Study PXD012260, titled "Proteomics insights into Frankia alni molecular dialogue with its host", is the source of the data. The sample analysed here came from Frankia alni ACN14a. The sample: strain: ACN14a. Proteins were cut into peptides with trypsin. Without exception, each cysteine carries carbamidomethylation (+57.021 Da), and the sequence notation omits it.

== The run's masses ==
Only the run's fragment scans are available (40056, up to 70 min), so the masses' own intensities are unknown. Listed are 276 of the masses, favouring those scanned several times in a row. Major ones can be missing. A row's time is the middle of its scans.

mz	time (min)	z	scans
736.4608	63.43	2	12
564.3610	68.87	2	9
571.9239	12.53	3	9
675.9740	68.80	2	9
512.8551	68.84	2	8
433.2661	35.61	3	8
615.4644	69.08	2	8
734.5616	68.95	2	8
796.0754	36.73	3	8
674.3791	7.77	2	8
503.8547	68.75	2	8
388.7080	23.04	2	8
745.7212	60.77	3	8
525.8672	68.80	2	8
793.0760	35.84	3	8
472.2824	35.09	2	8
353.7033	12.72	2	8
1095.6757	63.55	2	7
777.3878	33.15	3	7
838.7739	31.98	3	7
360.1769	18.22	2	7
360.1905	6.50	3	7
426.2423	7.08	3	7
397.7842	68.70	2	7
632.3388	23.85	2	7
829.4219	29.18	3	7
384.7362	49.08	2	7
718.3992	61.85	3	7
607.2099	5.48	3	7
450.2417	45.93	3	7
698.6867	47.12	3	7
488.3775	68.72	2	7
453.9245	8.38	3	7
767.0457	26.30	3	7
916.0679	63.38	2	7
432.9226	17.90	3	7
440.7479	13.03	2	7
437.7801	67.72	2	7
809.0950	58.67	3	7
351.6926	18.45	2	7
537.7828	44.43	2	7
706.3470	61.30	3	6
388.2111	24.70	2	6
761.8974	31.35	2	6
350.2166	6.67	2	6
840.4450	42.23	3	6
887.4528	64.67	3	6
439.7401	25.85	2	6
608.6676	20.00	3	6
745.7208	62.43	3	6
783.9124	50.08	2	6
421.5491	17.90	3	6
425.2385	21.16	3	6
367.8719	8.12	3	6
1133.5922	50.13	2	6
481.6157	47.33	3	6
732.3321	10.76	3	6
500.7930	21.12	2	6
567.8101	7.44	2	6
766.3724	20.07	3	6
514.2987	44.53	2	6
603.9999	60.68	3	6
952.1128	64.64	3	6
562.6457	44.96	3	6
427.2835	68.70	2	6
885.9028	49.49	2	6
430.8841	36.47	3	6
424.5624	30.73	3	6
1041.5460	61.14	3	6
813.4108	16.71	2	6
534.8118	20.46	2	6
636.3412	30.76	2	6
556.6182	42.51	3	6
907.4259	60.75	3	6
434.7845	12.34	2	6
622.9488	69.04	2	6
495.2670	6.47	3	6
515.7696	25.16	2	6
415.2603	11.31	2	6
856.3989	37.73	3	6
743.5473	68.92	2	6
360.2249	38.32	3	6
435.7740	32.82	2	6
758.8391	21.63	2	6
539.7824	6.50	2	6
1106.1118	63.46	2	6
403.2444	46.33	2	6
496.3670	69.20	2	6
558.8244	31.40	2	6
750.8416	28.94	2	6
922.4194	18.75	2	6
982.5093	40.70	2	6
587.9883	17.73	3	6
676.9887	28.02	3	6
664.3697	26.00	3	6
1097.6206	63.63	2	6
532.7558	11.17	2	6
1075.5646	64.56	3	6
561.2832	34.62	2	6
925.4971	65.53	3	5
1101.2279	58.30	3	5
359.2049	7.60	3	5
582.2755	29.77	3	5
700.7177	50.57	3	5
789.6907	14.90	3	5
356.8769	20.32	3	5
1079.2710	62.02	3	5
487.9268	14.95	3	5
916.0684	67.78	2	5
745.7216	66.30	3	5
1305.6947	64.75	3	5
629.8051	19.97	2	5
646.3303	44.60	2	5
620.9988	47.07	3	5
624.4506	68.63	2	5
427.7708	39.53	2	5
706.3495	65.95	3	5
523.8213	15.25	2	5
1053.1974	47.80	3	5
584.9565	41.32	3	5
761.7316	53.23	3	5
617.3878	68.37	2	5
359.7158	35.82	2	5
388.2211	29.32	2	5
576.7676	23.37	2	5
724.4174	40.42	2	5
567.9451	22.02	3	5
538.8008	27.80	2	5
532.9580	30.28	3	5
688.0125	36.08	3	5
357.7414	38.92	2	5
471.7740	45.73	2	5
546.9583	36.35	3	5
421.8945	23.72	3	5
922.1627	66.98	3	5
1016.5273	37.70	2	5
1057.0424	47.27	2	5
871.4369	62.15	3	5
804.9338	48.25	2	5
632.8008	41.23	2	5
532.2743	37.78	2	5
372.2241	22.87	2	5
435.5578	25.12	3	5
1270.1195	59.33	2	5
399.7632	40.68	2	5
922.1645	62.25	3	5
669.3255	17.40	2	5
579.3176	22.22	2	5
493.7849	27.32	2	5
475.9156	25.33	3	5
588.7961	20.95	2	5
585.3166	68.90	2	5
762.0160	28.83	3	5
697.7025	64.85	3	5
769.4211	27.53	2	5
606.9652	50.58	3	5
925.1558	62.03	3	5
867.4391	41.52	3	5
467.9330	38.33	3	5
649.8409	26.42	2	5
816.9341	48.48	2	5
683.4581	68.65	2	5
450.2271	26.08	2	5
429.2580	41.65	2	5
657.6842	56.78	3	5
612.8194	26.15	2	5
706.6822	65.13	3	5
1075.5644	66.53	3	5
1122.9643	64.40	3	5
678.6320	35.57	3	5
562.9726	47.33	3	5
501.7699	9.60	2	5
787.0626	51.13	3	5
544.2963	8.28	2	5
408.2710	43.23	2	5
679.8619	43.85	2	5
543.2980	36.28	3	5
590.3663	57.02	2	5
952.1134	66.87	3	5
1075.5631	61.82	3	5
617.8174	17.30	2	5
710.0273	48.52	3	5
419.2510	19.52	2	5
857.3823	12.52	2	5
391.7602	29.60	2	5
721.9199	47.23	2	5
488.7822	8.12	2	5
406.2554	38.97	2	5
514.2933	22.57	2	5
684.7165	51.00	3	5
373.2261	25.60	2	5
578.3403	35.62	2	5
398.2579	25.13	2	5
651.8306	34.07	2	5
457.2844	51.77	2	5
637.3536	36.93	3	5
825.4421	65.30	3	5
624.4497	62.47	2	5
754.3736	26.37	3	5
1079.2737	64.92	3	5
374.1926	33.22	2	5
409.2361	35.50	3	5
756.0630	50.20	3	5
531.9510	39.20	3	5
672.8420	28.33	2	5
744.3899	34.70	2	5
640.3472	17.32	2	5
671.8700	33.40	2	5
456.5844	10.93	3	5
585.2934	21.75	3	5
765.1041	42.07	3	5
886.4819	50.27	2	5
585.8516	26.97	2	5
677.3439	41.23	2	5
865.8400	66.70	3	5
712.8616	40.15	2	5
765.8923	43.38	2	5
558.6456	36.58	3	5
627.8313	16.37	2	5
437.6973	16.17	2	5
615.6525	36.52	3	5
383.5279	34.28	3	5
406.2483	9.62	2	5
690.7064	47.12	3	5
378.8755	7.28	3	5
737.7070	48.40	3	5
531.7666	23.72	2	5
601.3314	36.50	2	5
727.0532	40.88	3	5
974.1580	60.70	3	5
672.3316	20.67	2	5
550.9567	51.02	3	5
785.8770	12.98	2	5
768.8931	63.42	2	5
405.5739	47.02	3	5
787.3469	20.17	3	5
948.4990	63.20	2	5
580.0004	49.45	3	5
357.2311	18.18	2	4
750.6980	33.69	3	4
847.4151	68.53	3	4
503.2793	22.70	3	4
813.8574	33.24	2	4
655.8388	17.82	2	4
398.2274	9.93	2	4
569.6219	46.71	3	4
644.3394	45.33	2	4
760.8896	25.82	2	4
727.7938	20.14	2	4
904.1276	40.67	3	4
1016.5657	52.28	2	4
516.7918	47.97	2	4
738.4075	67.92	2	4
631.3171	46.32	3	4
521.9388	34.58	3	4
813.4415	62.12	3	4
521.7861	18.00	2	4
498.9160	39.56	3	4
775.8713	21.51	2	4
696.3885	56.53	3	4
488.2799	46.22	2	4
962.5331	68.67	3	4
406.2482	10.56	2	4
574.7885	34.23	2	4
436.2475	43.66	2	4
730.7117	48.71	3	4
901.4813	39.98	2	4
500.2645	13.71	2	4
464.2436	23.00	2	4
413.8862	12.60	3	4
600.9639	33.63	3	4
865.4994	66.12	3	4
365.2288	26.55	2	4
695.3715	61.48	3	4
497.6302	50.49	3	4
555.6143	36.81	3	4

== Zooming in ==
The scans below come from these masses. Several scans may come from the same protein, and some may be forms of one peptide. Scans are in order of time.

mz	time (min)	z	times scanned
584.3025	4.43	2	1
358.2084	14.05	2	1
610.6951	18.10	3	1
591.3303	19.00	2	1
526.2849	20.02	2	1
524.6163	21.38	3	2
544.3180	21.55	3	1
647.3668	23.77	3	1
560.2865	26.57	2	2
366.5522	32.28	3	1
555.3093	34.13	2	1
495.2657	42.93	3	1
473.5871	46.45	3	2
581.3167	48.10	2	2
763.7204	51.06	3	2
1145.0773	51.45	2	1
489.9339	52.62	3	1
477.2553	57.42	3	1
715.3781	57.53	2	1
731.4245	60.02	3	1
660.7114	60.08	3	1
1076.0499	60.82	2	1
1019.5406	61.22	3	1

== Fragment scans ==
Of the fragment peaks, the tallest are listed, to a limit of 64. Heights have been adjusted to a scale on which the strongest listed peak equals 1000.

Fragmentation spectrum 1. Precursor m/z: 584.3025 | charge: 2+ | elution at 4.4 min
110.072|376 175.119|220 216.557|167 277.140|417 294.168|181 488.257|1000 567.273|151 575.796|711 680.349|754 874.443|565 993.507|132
Best match: HRISADQANR - probable, 90%
Ion assignments: 175.12 y(1), 488.26 y(4), 874.44 y(8), 294.17 b(2), 680.35 b(6), 277.14 b(2)-NH3, 575.80 prec-NH3^2, 110.07 Imm-H

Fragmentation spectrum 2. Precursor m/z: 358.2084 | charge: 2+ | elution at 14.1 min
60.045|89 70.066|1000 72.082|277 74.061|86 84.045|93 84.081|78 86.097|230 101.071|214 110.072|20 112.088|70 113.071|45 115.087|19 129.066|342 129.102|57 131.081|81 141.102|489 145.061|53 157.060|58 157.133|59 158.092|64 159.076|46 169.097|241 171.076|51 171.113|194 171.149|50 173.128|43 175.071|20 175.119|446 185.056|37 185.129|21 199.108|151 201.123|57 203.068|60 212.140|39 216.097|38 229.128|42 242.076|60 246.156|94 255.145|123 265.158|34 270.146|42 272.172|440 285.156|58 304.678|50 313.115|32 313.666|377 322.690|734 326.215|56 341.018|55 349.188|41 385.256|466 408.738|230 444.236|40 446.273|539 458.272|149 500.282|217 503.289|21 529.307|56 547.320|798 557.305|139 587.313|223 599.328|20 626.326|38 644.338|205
Best match: APTSLAR - confident, 98%
Ion assignments: 175.12 y(1), 246.16 y(2), 446.27 y(4), 547.32 y(5), 322.69 y(6)^2, 169.10 b(2), 270.15 b(3), 158.09 y(1)-NH3, 229.13 y(2)-NH3, 529.31 y(5)-H2O, 265.16 y(5)-H2O^2, 141.10 a(2), 157.13 internal-LA-CO, 171.11 internal-PT-CO, 173.13 internal-SL-CO, 185.13 internal-LA, 199.11 internal-PT, 201.12 internal-SL, 60.05 Imm-S, 70.07 Imm-P, 74.06 Imm-T, 86.10 Imm-L/I, 112.09 Imm-R-NH3
Looks chimeric with: AGSDLPR [z=2] - 129.07 b(2), 216.10 b(3), 272.17 y(2), 385.26 y(3), 500.28 y(4), 587.31 y(5), 644.34 y(6)

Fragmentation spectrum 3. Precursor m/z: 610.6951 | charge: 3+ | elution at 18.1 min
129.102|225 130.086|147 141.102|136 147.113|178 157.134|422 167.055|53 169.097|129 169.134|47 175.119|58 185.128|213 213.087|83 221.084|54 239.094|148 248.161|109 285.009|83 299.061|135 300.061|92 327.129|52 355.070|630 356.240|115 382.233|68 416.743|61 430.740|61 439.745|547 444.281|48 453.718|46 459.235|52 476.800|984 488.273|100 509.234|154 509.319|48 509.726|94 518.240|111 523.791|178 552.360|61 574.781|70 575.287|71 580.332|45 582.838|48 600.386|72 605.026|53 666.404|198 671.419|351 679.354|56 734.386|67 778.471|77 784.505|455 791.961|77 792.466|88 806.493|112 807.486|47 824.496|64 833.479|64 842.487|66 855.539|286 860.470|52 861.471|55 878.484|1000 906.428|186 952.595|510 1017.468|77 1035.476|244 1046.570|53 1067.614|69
Best match: AKRPVGGPDPALARPVTK - confident, 99%
Ion assignments: 147.11 y(1), 248.16 y(2), 444.28 y(4), 600.39 y(5), 671.42 y(6), 784.51 y(7), 855.54 y(8), 952.60 y(9), 476.80 y(9)^2, 1067.61 y(10), 582.84 y(11)^2, 356.24 b(3), 552.36 b(5), 666.40 b(7), 382.23 b(8)^2, 878.48 b(9), 439.75 b(9)^2, 488.27 b(10)^2, 1046.57 b(11), 523.79 b(11)^2, 580.33 b(12)^2, 791.96 b(16)^2, 842.49 b(17)^2, 129.10 y(1)-H2O, 130.09 y(1)-NH3, 860.47 b(9)-H2O, 430.74 b(9)-H2O^2, 833.48 b(17)-H2O^2, 141.10 internal-PA-CO, 157.13 internal-AL-CO, 169.10 internal-PA, 185.13 internal-AL, 213.09 internal-PD, 327.13 internal-GGPD, 509.32 internal-PALAR, 792.47 b(16)^2 13C, 861.47 b(9)-H2O 13C

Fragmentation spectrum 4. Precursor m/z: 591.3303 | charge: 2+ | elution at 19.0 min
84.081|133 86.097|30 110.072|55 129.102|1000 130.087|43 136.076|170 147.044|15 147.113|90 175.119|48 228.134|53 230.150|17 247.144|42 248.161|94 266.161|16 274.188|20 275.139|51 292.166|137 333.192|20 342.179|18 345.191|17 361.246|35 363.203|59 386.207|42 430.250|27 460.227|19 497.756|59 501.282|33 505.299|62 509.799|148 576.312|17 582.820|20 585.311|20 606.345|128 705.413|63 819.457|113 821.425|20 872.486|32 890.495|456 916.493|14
Best match: YKANVTGSLTK - confident, 99%
Ion assignments: 147.11 y(1), 248.16 y(2), 361.25 y(3), 505.30 y(5), 606.35 y(6), 705.41 y(7), 819.46 y(8), 890.50 y(9), 509.80 y(10)^2, 292.17 b(2), 363.20 b(3), 576.31 b(5), 129.10 y(1)-H2O, 130.09 y(1)-NH3, 230.15 y(2)-H2O, 872.49 y(9)-H2O, 501.28 y(10)-NH3^2, 275.14 b(2)-NH3, 345.19 b(3)-H2O, 916.49 b(9)-H2O, 582.82 prec-NH3^2, 84.08 Imm-K-NH3, 86.10 Imm-L/I, 136.08 Imm-Y

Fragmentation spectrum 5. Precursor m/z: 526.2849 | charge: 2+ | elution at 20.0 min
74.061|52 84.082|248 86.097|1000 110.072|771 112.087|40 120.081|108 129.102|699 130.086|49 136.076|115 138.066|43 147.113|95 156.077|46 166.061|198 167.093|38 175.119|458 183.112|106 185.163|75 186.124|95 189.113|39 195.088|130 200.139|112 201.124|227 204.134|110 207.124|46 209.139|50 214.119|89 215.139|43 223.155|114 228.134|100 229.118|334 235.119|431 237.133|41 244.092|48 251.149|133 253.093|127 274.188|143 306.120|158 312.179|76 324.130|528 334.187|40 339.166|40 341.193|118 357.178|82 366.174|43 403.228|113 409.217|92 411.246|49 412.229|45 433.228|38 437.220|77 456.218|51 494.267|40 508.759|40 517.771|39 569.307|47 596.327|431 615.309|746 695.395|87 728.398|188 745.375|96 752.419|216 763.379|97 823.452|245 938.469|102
Best match: LDAGVANVHR - confident, 99%
Ion assignments: 175.12 y(1), 312.18 y(2), 411.25 y(3), 596.33 y(5), 695.40 y(6), 752.42 y(7), 823.45 y(8), 412.23 y(8)^2, 229.12 b(2), 357.18 b(4), 339.17 b(4)-H2O, 201.12 a(2), 517.77 prec-NH3^2, 186.12 internal-NV-CO, 209.14 internal-VH-CO, 214.12 internal-NV, 228.13 internal-AGV, 237.13 internal-VH, 244.09 internal-DAG, 86.10 Imm-L/I, 110.07 Imm-H, 112.09 Imm-R-NH3

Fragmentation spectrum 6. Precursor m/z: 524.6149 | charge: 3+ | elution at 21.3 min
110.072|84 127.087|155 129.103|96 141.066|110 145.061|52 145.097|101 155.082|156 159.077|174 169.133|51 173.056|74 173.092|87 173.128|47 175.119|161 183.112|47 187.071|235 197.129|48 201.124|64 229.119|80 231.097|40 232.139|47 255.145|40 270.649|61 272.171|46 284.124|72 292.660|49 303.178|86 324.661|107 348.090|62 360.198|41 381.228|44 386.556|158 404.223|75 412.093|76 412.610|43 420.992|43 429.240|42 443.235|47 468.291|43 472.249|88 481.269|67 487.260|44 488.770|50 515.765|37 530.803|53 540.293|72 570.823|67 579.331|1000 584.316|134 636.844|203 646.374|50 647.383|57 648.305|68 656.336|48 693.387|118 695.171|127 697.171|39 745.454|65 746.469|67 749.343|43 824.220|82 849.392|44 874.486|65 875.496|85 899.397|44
Best match: GEIDPVAERHPVPR - confident, 99%
Ion assignments: 175.12 y(1), 272.17 y(2), 468.29 y(4), 303.18 y(5)^2, 381.23 y(6)^2, 481.27 y(8)^2, 530.80 y(9)^2, 579.33 y(10)^2, 636.84 y(11)^2, 693.39 y(12)^2, 187.07 b(2), 255.15 y(2)-NH3, 570.82 y(10)-NH3^2, 159.08 a(2), 169.13 internal-PV-CO, 197.13 internal-PV, 201.12 internal-ID-CO, 229.12 internal-ID, 110.07 Imm-H

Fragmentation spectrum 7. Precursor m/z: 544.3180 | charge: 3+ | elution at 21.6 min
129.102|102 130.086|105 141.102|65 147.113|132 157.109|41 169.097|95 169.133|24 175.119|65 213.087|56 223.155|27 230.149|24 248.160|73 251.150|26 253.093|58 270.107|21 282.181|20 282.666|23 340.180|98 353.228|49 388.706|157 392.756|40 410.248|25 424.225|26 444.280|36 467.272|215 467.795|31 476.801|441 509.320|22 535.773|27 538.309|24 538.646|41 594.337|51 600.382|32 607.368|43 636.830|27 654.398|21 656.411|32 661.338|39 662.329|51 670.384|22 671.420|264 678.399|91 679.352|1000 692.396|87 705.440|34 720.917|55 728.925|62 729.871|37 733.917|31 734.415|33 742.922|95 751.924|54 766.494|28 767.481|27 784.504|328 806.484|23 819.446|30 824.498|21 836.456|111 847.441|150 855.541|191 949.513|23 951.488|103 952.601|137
Relative to scan 3, this peptide measures about 199.13 Da lighter. The peaks in common include scan 3's y(2), y(4), y(5), y(6), y(7), y(8), y(9) and y(9)^2. Moved by the same mass, divided by the ion's charge: scan 3's b(5) to 353.23 (b(3) here), b(7) to 467.27 (b(5) here), b(8)^2 to 282.67 (b(6)^2 here), b(9) to 679.35 (b(7) here), b(9)^2 to 340.18 (b(7)^2 here).
Best match: RPVGGPDPALARPVTK - confident, 99%
Ion assignments: 147.11 y(1), 248.16 y(2), 444.28 y(4), 600.38 y(5), 671.42 y(6), 784.50 y(7), 392.76 y(7)^2, 855.54 y(8), 952.60 y(9), 476.80 y(9)^2, 353.23 b(3), 410.25 b(4), 467.27 b(5), 282.67 b(6)^2, 679.35 b(7), 340.18 b(7)^2, 388.71 b(8)^2, 847.44 b(9), 424.23 b(9)^2, 594.34 b(12)^2, 692.40 b(14)^2, 742.92 b(15)^2, 129.10 y(1)-H2O, 130.09 y(1)-NH3, 230.15 y(2)-H2O, 654.40 y(6)-NH3, 766.49 y(7)-H2O, 767.48 y(7)-NH3, 467.80 y(9)-H2O^2, 661.34 b(7)-H2O, 662.33 b(7)-NH3, 733.92 b(15)-H2O^2, 819.45 a(9), 538.31 prec-H2O^3, 538.65 prec-NH3^3, 141.10 internal-PA-CO, 169.10 internal-PA, 213.09 internal-PD, 270.11 internal-GPD, 282.18 internal-PAL, 509.32 internal-PALAR, 734.42 b(15)-H2O^2 13C

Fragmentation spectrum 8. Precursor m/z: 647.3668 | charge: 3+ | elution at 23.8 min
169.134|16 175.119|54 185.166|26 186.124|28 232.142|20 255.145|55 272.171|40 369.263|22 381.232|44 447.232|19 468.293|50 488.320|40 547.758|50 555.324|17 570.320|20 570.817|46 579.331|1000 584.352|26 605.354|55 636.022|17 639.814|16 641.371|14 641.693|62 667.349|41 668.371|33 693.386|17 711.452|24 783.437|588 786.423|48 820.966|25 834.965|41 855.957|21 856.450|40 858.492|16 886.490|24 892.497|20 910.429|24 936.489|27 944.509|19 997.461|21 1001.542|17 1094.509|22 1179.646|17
Compared with scan 6, the neutral mass is about 368.26 Da heavier. Recurring here: scan 6's y(1), y(2), y(4), y(6)^2, y(10)^2 and y(12)^2. Shifted by that mass: that scan's b(2) to 555.32 (b(5) here).
Best match: VLRGEIDPVAERHPVPR - confident, 99%
Ion assignments: 175.12 y(1), 272.17 y(2), 186.12 y(3)^2, 468.29 y(4), 605.35 y(5), 381.23 y(6)^2, 579.33 y(10)^2, 693.39 y(12)^2, 786.42 y(14)^2, 369.26 b(3), 555.32 b(5), 783.44 b(7), 1179.65 b(11), 668.37 b(12)^2, 834.97 b(15)^2, 255.15 y(2)-NH3, 944.51 y(8)-NH3, 570.32 y(10)-H2O^2, 570.82 y(10)-NH3^2, 855.96 y(15)-NH3^2, 185.17 a(2), 641.37 prec-H2O^3, 641.69 prec-NH3^3

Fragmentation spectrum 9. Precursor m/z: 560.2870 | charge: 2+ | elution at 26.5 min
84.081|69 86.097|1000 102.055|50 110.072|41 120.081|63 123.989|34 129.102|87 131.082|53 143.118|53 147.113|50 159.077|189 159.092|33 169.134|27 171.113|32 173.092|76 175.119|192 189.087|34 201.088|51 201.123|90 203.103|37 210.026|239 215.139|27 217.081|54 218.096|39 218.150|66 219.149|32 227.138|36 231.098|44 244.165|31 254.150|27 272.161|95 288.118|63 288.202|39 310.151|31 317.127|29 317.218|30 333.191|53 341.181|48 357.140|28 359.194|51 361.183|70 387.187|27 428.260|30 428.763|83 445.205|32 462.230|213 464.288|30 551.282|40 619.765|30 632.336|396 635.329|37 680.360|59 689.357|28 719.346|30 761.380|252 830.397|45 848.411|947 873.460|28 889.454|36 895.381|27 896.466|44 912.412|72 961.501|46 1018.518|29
Best match: TGISEAVTGER - confident, 99%
Ion assignments: 175.12 y(1), 361.18 y(3), 462.23 y(4), 632.34 y(6), 761.38 y(7), 848.41 y(8), 961.50 y(9), 1018.52 y(10), 159.08 b(2), 272.16 b(3), 359.19 b(4), 445.21 y(4)-NH3, 830.40 y(8)-H2O, 254.15 b(3)-H2O, 341.18 b(4)-H2O, 131.08 a(2), 244.17 a(3), 551.28 prec-H2O^2, 143.12 internal-GI-CO, 171.11 internal-GI, 173.09 internal-EA-CO, 189.09 internal-SE-CO, 201.09 internal-EA, 201.12 internal-IS, 217.08 internal-SE, 288.12 internal-SEA, 387.19 internal-GISE, 86.10 Imm-L/I, 102.06 Imm-E

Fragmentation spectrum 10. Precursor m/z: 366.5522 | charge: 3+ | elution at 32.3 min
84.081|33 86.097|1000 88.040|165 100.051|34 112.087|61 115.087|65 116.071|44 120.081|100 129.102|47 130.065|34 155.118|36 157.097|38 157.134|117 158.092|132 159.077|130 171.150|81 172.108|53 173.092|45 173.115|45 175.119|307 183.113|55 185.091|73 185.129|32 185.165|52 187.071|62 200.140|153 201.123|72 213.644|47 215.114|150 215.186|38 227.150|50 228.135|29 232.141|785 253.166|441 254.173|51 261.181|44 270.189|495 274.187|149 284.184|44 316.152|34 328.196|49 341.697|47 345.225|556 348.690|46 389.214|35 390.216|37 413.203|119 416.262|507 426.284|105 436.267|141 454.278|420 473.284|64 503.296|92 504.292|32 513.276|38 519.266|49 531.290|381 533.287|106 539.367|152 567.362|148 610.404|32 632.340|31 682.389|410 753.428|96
Best match: LRPSLDALGR - confident, 99%
Ion assignments: 175.12 y(1), 232.14 y(2), 345.23 y(3), 173.12 y(3)^2, 416.26 y(4), 531.29 y(5), 270.19 b(2), 454.28 b(4), 567.36 b(5), 284.18 b(5)^2, 682.39 b(6), 341.70 b(6)^2, 753.43 b(7), 158.09 y(1)-NH3, 215.11 y(2)-NH3, 328.20 y(3)-NH3, 513.28 y(5)-H2O, 253.17 b(2)-NH3, 436.27 b(4)-H2O, 426.28 a(4), 539.37 a(5), 157.10 internal-PS-CO, 157.13 internal-AL-CO, 159.08 internal-DA-CO, 183.11 internal-SL-H2O, 185.09 internal-PS, 185.13 internal-AL, 187.07 internal-DA, 201.12 internal-SL, 316.15 internal-SLD, 413.20 internal-PSLD, 86.10 Imm-L/I, 88.04 Imm-D, 112.09 Imm-R-NH3

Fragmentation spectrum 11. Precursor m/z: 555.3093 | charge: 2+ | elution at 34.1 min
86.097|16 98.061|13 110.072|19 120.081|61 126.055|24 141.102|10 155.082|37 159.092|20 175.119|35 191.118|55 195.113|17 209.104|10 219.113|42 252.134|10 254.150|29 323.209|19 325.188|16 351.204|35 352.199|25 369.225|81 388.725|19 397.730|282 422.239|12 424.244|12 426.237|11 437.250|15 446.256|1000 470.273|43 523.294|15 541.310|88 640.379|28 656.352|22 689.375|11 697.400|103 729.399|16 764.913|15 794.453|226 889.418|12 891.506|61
Best match: FAPPGVATPPR - confident, 99%
Ion assignments: 175.12 y(1), 369.23 y(3), 470.27 y(4), 541.31 y(5), 640.38 y(6), 697.40 y(7), 794.45 y(8), 397.73 y(8)^2, 891.51 y(9), 446.26 y(9)^2, 219.11 b(2), 352.20 y(3)-NH3, 523.29 y(5)-H2O, 388.73 y(8)-H2O^2, 437.25 y(9)-H2O^2, 191.12 a(2), 155.08 internal-PG, 195.11 internal-PP, 252.13 internal-PPG, 254.15 internal-PGV, 325.19 internal-PGVA, 351.20 internal-PPGV, 422.24 internal-PPGVA, 426.24 internal-PGVAT, 120.08 Imm-F

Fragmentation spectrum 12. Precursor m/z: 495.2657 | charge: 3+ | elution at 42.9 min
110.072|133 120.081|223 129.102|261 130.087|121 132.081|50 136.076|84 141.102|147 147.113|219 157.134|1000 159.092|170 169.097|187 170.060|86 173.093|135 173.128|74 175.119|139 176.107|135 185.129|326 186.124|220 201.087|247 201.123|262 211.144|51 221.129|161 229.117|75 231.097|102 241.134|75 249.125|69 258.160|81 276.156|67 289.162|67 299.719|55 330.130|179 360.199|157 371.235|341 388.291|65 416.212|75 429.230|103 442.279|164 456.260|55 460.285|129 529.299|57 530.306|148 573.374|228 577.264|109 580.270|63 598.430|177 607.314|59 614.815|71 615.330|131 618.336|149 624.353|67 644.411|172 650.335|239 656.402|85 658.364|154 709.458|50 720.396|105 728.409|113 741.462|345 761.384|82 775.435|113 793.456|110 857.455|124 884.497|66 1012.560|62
Best match: ALAEEIHLM[Oxidation]LAEK - confident, 99%
Ion assignments: 147.11 y(1), 276.16 y(2), 607.31 y(5), 720.40 y(6), 857.46 y(7), 429.23 y(7)^2, 614.82 y(10)^2, 650.34 y(11)^2, 185.13 b(2), 129.10 y(1)-H2O, 130.09 y(1)-NH3, 656.40 y(6)-CH4SO, 793.46 y(7)-CH4SO, 618.34 y(11)-CH4SO^2, 157.13 a(2), 330.13 internal-AEE, 110.07 Imm-H

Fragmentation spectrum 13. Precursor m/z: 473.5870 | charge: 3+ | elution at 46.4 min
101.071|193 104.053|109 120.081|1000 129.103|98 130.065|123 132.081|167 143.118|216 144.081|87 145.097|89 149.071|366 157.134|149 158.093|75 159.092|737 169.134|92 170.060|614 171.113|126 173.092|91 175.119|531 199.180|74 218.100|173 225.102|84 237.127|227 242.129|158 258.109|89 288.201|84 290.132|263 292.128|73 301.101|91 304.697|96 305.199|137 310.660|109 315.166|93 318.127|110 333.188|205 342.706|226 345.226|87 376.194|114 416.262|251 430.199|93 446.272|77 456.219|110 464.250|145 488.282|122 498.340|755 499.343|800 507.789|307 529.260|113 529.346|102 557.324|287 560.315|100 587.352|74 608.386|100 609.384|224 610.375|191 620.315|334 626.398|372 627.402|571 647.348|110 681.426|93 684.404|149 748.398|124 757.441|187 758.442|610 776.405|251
Best match: TAEQVLGVFPNSR at M+1 - probable, 90%
Ion assignments: 175.12 y(1), 376.19 y(3), 237.13 y(4)^2, 620.32 y(5), 310.66 y(5)^2, 776.41 y(7), 173.09 b(2), 529.26 b(5), 158.09 y(1)-NH3, 456.22 y(4)-NH3, 145.10 a(2), 101.07 Imm-Q, 120.08 Imm-F

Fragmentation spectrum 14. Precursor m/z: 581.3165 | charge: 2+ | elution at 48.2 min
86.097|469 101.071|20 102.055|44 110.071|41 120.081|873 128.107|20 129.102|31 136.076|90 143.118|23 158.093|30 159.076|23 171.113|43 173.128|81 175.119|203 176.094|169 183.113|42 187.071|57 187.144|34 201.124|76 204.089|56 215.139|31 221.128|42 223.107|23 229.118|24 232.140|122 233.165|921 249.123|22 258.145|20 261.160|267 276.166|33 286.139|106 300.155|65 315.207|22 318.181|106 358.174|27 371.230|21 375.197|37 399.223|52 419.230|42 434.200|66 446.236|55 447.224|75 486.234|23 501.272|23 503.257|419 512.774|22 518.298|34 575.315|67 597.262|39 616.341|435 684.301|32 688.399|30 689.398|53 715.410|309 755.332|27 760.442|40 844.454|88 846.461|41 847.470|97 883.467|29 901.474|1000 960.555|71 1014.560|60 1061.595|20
Best match: FLGEVLGAAER - confident, 99%
Ion assignments: 175.12 y(1), 375.20 y(3), 446.24 y(4), 503.26 y(5), 616.34 y(6), 715.41 y(7), 844.45 y(8), 901.47 y(9), 1014.56 y(10), 261.16 b(2), 318.18 b(3), 447.22 b(4), 158.09 y(1)-NH3, 358.17 y(3)-NH3, 486.23 y(5)-NH3, 883.47 y(9)-H2O, 233.17 a(2), 419.23 a(4), 143.12 internal-LG-CO, 159.08 internal-GE-CO, 171.11 internal-LG, 187.07 internal-GE, 201.12 internal-EV-CO, 229.12 internal-EV, 286.14 internal-GEV, 300.16 internal-LGE, 399.22 internal-LGEV, 86.10 Imm-L/I, 102.06 Imm-E, 120.08 Imm-F

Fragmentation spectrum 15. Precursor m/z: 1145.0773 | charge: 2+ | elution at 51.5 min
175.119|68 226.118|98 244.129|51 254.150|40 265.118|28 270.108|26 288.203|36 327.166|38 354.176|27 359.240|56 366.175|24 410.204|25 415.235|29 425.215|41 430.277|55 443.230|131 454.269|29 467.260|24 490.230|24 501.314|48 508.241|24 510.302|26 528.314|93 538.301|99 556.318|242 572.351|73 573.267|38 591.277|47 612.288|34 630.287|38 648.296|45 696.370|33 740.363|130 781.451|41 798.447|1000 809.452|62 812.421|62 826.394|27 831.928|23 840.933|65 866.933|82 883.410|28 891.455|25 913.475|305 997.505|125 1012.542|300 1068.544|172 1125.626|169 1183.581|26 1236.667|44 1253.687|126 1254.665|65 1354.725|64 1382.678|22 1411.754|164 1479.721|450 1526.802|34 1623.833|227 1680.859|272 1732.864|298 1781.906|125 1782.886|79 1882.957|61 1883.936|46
Best match: GSVYTTGPDGTQIVDPEAAAALR - confident, 99%
Ion assignments: 175.12 y(1), 288.20 y(2), 359.24 y(3), 430.28 y(4), 501.31 y(5), 572.35 y(6), 798.45 y(8), 913.48 y(9), 1012.54 y(10), 1125.63 y(11), 1253.69 y(12), 1354.73 y(13), 1411.75 y(14), 1623.83 y(16), 812.42 y(16)^2, 1680.86 y(17), 840.93 y(17)^2, 1781.91 y(18), 891.46 y(18)^2, 1882.96 y(19), 244.13 b(3), 508.24 b(5), 1236.67 y(12)-NH3, 831.93 y(17)-H2O^2, 226.12 b(3)-H2O, 490.23 b(5)-H2O, 591.28 b(6)-H2O, 648.30 b(7)-H2O, 265.12 internal-YT, 270.11 internal-GPD

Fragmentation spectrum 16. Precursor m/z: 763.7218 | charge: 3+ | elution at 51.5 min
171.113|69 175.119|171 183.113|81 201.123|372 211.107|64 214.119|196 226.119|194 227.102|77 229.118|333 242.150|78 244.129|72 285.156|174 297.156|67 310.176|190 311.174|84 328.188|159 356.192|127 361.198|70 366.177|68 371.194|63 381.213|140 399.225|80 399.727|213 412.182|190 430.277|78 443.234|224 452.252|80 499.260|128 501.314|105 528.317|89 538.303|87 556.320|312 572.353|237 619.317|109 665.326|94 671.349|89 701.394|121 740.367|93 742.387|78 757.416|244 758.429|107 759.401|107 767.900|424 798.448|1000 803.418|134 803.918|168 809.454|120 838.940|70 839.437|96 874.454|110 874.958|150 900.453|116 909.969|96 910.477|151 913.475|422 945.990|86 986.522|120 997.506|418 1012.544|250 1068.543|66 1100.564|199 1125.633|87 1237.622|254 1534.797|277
Same neutral mass as scan 15, in a different charge state and at about the same time. Recurring here: that scan's y(1), y(4), y(5), y(6), y(8), y(9), y(10) and y(11).
Best match: GSVYTTGPDGTQIVDPEAAAALR - probable, 90%
Ion assignments: 175.12 y(1), 430.28 y(4), 501.31 y(5), 572.35 y(6), 701.39 y(7), 798.45 y(8), 399.73 y(8)^2, 913.48 y(9), 1012.54 y(10), 1125.63 y(11), 244.13 b(3), 803.42 y(16)-H2O^2, 226.12 b(3)-H2O, 214.12 internal-AAA, 285.16 internal-AAAA, 328.19 internal-IVD, 803.92 y(16)-H2O^2 13C

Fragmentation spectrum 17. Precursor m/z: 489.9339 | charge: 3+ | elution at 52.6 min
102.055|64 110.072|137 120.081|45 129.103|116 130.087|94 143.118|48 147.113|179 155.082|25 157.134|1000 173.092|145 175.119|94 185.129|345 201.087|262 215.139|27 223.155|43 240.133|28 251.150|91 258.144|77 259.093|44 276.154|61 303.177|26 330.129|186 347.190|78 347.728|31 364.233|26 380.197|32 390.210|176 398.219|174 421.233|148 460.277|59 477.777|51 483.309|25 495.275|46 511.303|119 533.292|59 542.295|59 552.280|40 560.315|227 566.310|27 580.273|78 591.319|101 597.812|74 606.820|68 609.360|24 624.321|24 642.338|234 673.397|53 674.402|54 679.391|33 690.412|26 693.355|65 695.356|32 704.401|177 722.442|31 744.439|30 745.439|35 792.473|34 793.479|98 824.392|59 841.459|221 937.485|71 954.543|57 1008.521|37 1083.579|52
Compared with scan 12, this peptide measures about 16.00 Da lighter. The peaks in common include that scan's b(2), y(1) and y(2). Shifted by that mass, divided by the ion's charge: that scan's y(5) to 591.32, y(6) to 704.40, y(7) to 841.46, y(7)^2 to 421.23, y(10)^2 to 606.82.
Best match: ALAEEIHLMLAEK - confident, 99%
Ion assignments: 147.11 y(1), 276.15 y(2), 347.19 y(3), 460.28 y(4), 591.32 y(5), 704.40 y(6), 841.46 y(7), 421.23 y(7)^2, 954.54 y(8), 477.78 y(8)^2, 1083.58 y(9), 542.30 y(9)^2, 606.82 y(10)^2, 642.34 y(11)^2, 185.13 b(2), 1008.52 b(9), 129.10 y(1)-H2O, 130.09 y(1)-NH3, 258.14 y(2)-H2O, 533.29 y(9)-H2O^2, 597.81 y(10)-H2O^2, 157.13 a(2), 173.09 internal-AE-CO, 201.09 internal-AE, 223.16 internal-IH-CO, 251.15 internal-IH, 259.09 internal-EE, 330.13 internal-AEE, 364.23 internal-IHL, 495.28 internal-IHLM, 102.06 Imm-E, 110.07 Imm-H
Looks chimeric with: FIHIPIALAVSQR [z=3] - 175.12 y(1), 303.18 y(2), 390.21 y(3), 398.22 b(3), 511.30 b(4), 560.32 y(5), 673.40 y(6), 744.44 y(7), 792.47 b(7)

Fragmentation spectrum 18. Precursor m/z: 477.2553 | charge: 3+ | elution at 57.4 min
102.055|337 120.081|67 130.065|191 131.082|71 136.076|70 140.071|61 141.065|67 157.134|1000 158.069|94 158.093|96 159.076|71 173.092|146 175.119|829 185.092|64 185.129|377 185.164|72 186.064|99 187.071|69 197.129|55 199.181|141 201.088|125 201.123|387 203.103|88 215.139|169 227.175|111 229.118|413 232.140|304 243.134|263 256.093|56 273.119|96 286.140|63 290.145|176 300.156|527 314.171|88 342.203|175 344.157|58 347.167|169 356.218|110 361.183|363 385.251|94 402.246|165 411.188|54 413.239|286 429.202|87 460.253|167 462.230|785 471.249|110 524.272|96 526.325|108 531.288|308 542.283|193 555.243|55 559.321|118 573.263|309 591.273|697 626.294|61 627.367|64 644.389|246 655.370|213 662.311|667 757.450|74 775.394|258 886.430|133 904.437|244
Best match: ALDLIELAETADR - confident, 99%
Ion assignments: 175.12 y(1), 290.15 y(2), 361.18 y(3), 462.23 y(4), 591.27 y(5), 662.31 y(6), 775.39 y(7), 904.44 y(8), 185.13 b(2), 300.16 b(3), 413.24 b(4), 526.33 b(5), 655.37 b(6), 158.09 y(1)-NH3, 273.12 y(2)-NH3, 344.16 y(3)-NH3, 573.26 y(5)-H2O, 886.43 y(8)-H2O, 157.13 a(2), 627.37 a(6), 471.25 prec-H2O^3, 159.08 internal-AD-CO, 173.09 internal-TA, 187.07 internal-AD, 199.18 internal-LI-CO, 201.09 internal-AE, 201.12 internal-LD-CO, 215.14 internal-IE-CO, 227.18 internal-LI, 229.12 internal-LD, 243.13 internal-IE, 314.17 internal-ELA, 342.20 internal-LDL, 356.22 internal-LIE, 102.06 Imm-E

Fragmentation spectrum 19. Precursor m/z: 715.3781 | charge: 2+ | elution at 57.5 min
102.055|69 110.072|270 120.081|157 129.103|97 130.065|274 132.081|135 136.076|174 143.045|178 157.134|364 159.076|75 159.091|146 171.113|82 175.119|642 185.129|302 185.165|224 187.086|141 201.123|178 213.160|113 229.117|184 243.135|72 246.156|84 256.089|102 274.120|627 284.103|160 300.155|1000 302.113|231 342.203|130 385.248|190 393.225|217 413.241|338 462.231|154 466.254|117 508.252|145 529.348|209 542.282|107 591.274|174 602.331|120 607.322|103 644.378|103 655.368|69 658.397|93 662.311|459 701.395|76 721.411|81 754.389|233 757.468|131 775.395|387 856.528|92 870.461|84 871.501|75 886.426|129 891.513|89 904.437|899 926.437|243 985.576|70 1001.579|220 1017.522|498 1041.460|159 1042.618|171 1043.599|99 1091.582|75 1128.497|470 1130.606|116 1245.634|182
The same neutral mass as scan 18, in a different charge state and at about the same time. Recurring here: that scan's b(4), b(6), y(1), y(4), y(5), y(6), y(7) and y(8).
Best match: ALDLIELAETADR - confident, 99%
Ion assignments: 175.12 y(1), 462.23 y(4), 591.27 y(5), 662.31 y(6), 775.40 y(7), 904.44 y(8), 1017.52 y(9), 1130.61 y(10), 1245.63 y(11), 185.13 b(2), 300.16 b(3), 413.24 b(4), 655.37 b(6), 886.43 y(8)-H2O, 157.13 a(2), 385.25 a(4), 201.12 internal-LD-CO, 229.12 internal-LD, 243.14 internal-IE, 342.20 internal-LDL, 102.06 Imm-E

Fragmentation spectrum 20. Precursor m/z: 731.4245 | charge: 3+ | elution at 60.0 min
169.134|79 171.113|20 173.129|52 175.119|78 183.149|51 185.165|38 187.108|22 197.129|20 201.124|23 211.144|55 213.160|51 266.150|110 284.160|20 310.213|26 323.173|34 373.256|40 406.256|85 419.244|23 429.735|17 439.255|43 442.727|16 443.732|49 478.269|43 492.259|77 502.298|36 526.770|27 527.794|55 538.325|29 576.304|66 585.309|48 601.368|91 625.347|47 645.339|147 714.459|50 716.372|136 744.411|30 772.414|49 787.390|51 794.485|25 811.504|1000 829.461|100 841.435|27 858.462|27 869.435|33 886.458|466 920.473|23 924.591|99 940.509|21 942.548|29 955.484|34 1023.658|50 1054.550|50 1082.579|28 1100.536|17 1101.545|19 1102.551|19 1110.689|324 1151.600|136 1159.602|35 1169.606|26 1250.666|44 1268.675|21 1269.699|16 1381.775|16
Best match: VAGLHFFNPVSVLPLVEVVR - confident, 99%
Ion assignments: 175.12 y(1), 373.26 y(3), 502.30 y(4), 601.37 y(5), 811.50 y(7), 406.26 y(7)^2, 924.59 y(8), 1023.66 y(9), 1110.69 y(10), 171.11 b(2), 625.35 b(6), 772.41 b(7), 886.46 b(8), 443.73 b(8)^2, 492.26 b(9)^2, 1082.58 b(10), 1169.61 b(11), 585.31 b(11)^2, 1268.68 b(12), 1381.78 b(13), 794.49 y(7)-NH3, 869.44 b(8)-NH3, 1151.60 b(11)-H2O, 576.30 b(11)-H2O^2, 1250.67 b(12)-H2O, 858.46 a(8), 169.13 internal-PV-CO, 183.15 internal-LP-CO, 185.17 internal-VL-CO, 187.11 internal-VS, 197.13 internal-PV, 211.14 internal-LP, 213.16 internal-VL, 266.15 internal-PVS-H2O, 284.16 internal-PVS, 310.21 internal-VLP, 439.26 internal-PLVE, 538.33 internal-PLVEV

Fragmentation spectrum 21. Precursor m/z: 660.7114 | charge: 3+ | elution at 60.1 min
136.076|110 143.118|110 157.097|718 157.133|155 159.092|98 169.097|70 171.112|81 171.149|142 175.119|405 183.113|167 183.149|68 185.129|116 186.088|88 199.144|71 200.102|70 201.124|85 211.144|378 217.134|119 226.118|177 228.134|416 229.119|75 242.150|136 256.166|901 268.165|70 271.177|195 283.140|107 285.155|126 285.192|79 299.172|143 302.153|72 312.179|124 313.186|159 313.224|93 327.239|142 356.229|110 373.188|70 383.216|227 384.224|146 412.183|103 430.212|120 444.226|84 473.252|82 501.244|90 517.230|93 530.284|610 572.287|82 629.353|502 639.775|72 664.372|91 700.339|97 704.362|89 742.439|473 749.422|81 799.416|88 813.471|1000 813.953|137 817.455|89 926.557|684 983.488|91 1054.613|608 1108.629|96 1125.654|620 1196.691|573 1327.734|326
Best match: VGVVGAGLMAAQLALVFAHR - confident, 99%
Ion assignments: 175.12 y(1), 312.18 y(2), 383.22 y(3), 530.28 y(4), 629.35 y(5), 742.44 y(6), 813.47 y(7), 926.56 y(8), 1054.61 y(9), 1125.65 y(10), 1196.69 y(11), 1327.73 y(12), 664.37 y(12)^2, 749.42 y(14)^2, 157.10 b(2), 256.17 b(3), 1108.63 y(10)-NH3, 143.12 internal-GL-CO, 157.13 internal-LA-CO, 171.11 internal-GL, 171.15 internal-VV-CO, 185.13 internal-LA, 186.09 internal-GAG, 199.14 internal-VV, 200.10 internal-AQ, 228.13 internal-VGA, 242.15 internal-QL, 285.16 internal-VGAG, 299.17 internal-GAGL, 302.15 internal-GLM, 313.19 internal-AQL, 373.19 internal-AGLM, 384.22 internal-AAQL

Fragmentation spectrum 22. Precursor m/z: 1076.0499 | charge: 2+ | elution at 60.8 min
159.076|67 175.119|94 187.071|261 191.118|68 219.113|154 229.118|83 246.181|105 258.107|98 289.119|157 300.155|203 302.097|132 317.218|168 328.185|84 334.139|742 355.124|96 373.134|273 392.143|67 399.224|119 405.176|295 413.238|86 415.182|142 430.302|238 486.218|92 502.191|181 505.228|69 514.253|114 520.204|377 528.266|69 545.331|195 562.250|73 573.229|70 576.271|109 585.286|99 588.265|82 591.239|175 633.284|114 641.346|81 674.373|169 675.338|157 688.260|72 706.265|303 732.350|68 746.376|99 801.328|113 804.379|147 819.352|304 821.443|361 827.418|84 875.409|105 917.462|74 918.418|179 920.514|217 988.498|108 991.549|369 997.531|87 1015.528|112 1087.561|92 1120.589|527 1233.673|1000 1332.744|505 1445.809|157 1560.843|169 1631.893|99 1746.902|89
Best match: DAFADADLVIEAVFEDLAVK - confident, 99%
Ion assignments: 246.18 y(2), 317.22 y(3), 430.30 y(4), 545.33 y(5), 674.37 y(6), 821.44 y(7), 920.51 y(8), 991.55 y(9), 1120.59 y(10), 1233.67 y(11), 1332.74 y(12), 1445.81 y(13), 1560.84 y(14), 1631.89 y(15), 1746.90 y(16), 187.07 b(2), 334.14 b(3), 405.18 b(4), 520.20 b(5), 591.24 b(6), 706.27 b(7), 819.35 b(8), 918.42 b(9), 502.19 b(5)-H2O, 573.23 b(6)-H2O, 688.26 b(7)-H2O, 801.33 b(8)-H2O, 159.08 a(2), 191.12 internal-AF-CO, 219.11 internal-AF, 229.12 internal-DL, 258.11 internal-ADA, 300.16 internal-ADL, 302.10 internal-DAD, 328.19 internal-DLV, 373.13 internal-ADAD, 392.14 internal-FED, 399.22 internal-ADLV, 413.24 internal-VIEA, 415.18 internal-DADL, 505.23 internal-FEDL

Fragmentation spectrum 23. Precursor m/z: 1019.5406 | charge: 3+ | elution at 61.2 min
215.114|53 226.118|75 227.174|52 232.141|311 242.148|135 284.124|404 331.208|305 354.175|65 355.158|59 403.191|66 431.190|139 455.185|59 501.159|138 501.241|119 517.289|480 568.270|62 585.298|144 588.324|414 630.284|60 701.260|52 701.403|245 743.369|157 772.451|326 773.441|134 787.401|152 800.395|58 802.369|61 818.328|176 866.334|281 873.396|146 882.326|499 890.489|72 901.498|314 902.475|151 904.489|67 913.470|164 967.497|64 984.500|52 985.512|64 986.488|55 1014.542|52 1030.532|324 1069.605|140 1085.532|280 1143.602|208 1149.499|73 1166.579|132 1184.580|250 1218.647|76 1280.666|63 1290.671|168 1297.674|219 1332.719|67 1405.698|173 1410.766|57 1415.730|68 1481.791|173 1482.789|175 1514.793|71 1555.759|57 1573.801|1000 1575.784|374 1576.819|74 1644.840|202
Best match: GPQAFELGIGDVLLAPADFLEEALAWVGR at M+2 - confident, 99%
Ion assignments: 232.14 y(2), 331.21 y(3), 517.29 y(4), 588.32 y(5), 701.40 y(6), 772.45 y(7), 901.50 y(8), 1030.53 y(9), 1143.60 y(10), 1290.67 y(11), 1405.70 y(12), 1573.80 y(14), 787.40 y(14)^2, 1644.84 y(15), 354.18 b(4), 501.24 b(5), 630.28 b(6), 743.37 b(7), 800.40 b(8), 913.47 b(9), 1085.53 b(11), 1184.58 b(12), 1297.67 b(13), 1410.77 b(14), 1481.79 b(15), 215.11 y(2)-NH3, 1166.58 b(12)-H2O, 1280.67 b(13)-NH3, 226.12 internal-PQ, 227.17 internal-LL, 284.12 internal-PAD, 355.16 internal-APAD, 431.19 internal-PADF, 1482.79 b(15) 13C

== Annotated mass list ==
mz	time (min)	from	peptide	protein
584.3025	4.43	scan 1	HRISADQANR	Fatty acid oxidation complex alpha-subunit (Q0RNZ0)
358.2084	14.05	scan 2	APTSLAR	Fatty acid oxidation complex alpha-subunit (Q0RNZ0)
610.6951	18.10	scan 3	AKRPVGGPDPALARPVTK	Fatty acid oxidation complex alpha-subunit (Q0RNZ0)
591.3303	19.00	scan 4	YKANVTGSLTK	Fatty acid oxidation complex alpha-subunit (Q0RNZ0)
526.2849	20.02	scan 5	LDAGVANVHR	Fatty acid oxidation complex alpha-subunit (Q0RNZ0)
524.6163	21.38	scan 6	GEIDPVAERHPVPR	Fatty acid oxidation complex alpha-subunit (Q0RNZ0)
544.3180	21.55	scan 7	RPVGGPDPALARPVTK	Fatty acid oxidation complex alpha-subunit (Q0RNZ0)
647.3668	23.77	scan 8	VLRGEIDPVAERHPVPR	Fatty acid oxidation complex alpha-subunit (Q0RNZ0)
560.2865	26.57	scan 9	TGISEAVTGER	Fatty acid oxidation complex alpha-subunit (Q0RNZ0)
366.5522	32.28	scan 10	LRPSLDALGR	Fatty acid oxidation complex alpha-subunit (Q0RNZ0)
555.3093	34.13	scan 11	FAPPGVATPPR	Fatty acid oxidation complex alpha-subunit (Q0RNZ0)
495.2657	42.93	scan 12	ALAEEIHLM[Oxidation]LAEK	Fatty acid oxidation complex alpha-subunit (Q0RNZ0)
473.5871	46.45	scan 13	TAEQVLGVFPNSR at M+1	Methyltransferase (Q0RGB6)
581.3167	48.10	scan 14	FLGEVLGAAER	Fatty acid oxidation complex alpha-subunit (Q0RNZ0)
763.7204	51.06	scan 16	GSVYTTGPDGTQIVDPEAAAALR	Fatty acid oxidation complex alpha-subunit (Q0RNZ0)
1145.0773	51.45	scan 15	GSVYTTGPDGTQIVDPEAAAALR	Fatty acid oxidation complex alpha-subunit (Q0RNZ0)
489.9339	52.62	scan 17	ALAEEIHLMLAEK	Fatty acid oxidation complex alpha-subunit (Q0RNZ0)
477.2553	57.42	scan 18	ALDLIELAETADR	Fatty acid oxidation complex alpha-subunit (Q0RNZ0)
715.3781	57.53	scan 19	ALDLIELAETADR	Fatty acid oxidation complex alpha-subunit (Q0RNZ0)
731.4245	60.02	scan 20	VAGLHFFNPVSVLPLVEVVR	Fatty acid oxidation complex alpha-subunit (Q0RNZ0)
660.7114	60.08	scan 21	VGVVGAGLMAAQLALVFAHR	Fatty acid oxidation complex alpha-subunit (Q0RNZ0)
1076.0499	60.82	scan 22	DAFADADLVIEAVFEDLAVK	Fatty acid oxidation complex alpha-subunit (Q0RNZ0)
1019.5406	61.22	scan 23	GPQAFELGIGDVLLAPADFLEEALAWVGR at M+2	Fatty acid oxidation complex alpha-subunit (Q0RNZ0)

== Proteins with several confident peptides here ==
- Scans 1, 2, 3, 4, 5, 6, 7, 8, 9, 10, 11, 12, 14, 15, 16, 17, 18, 19, 20, 21, 22 and 23: 19 peptides of Fatty acid oxidation complex alpha-subunit (FRAAL2096, Q0RNZ0). These scans cover residues 101-110, 207-252, 281-293, 327-364, 379-388, 397-437, 476-495, 536-546, 595-601, 608-630, 650-662 and 694-715 of its 715 residues.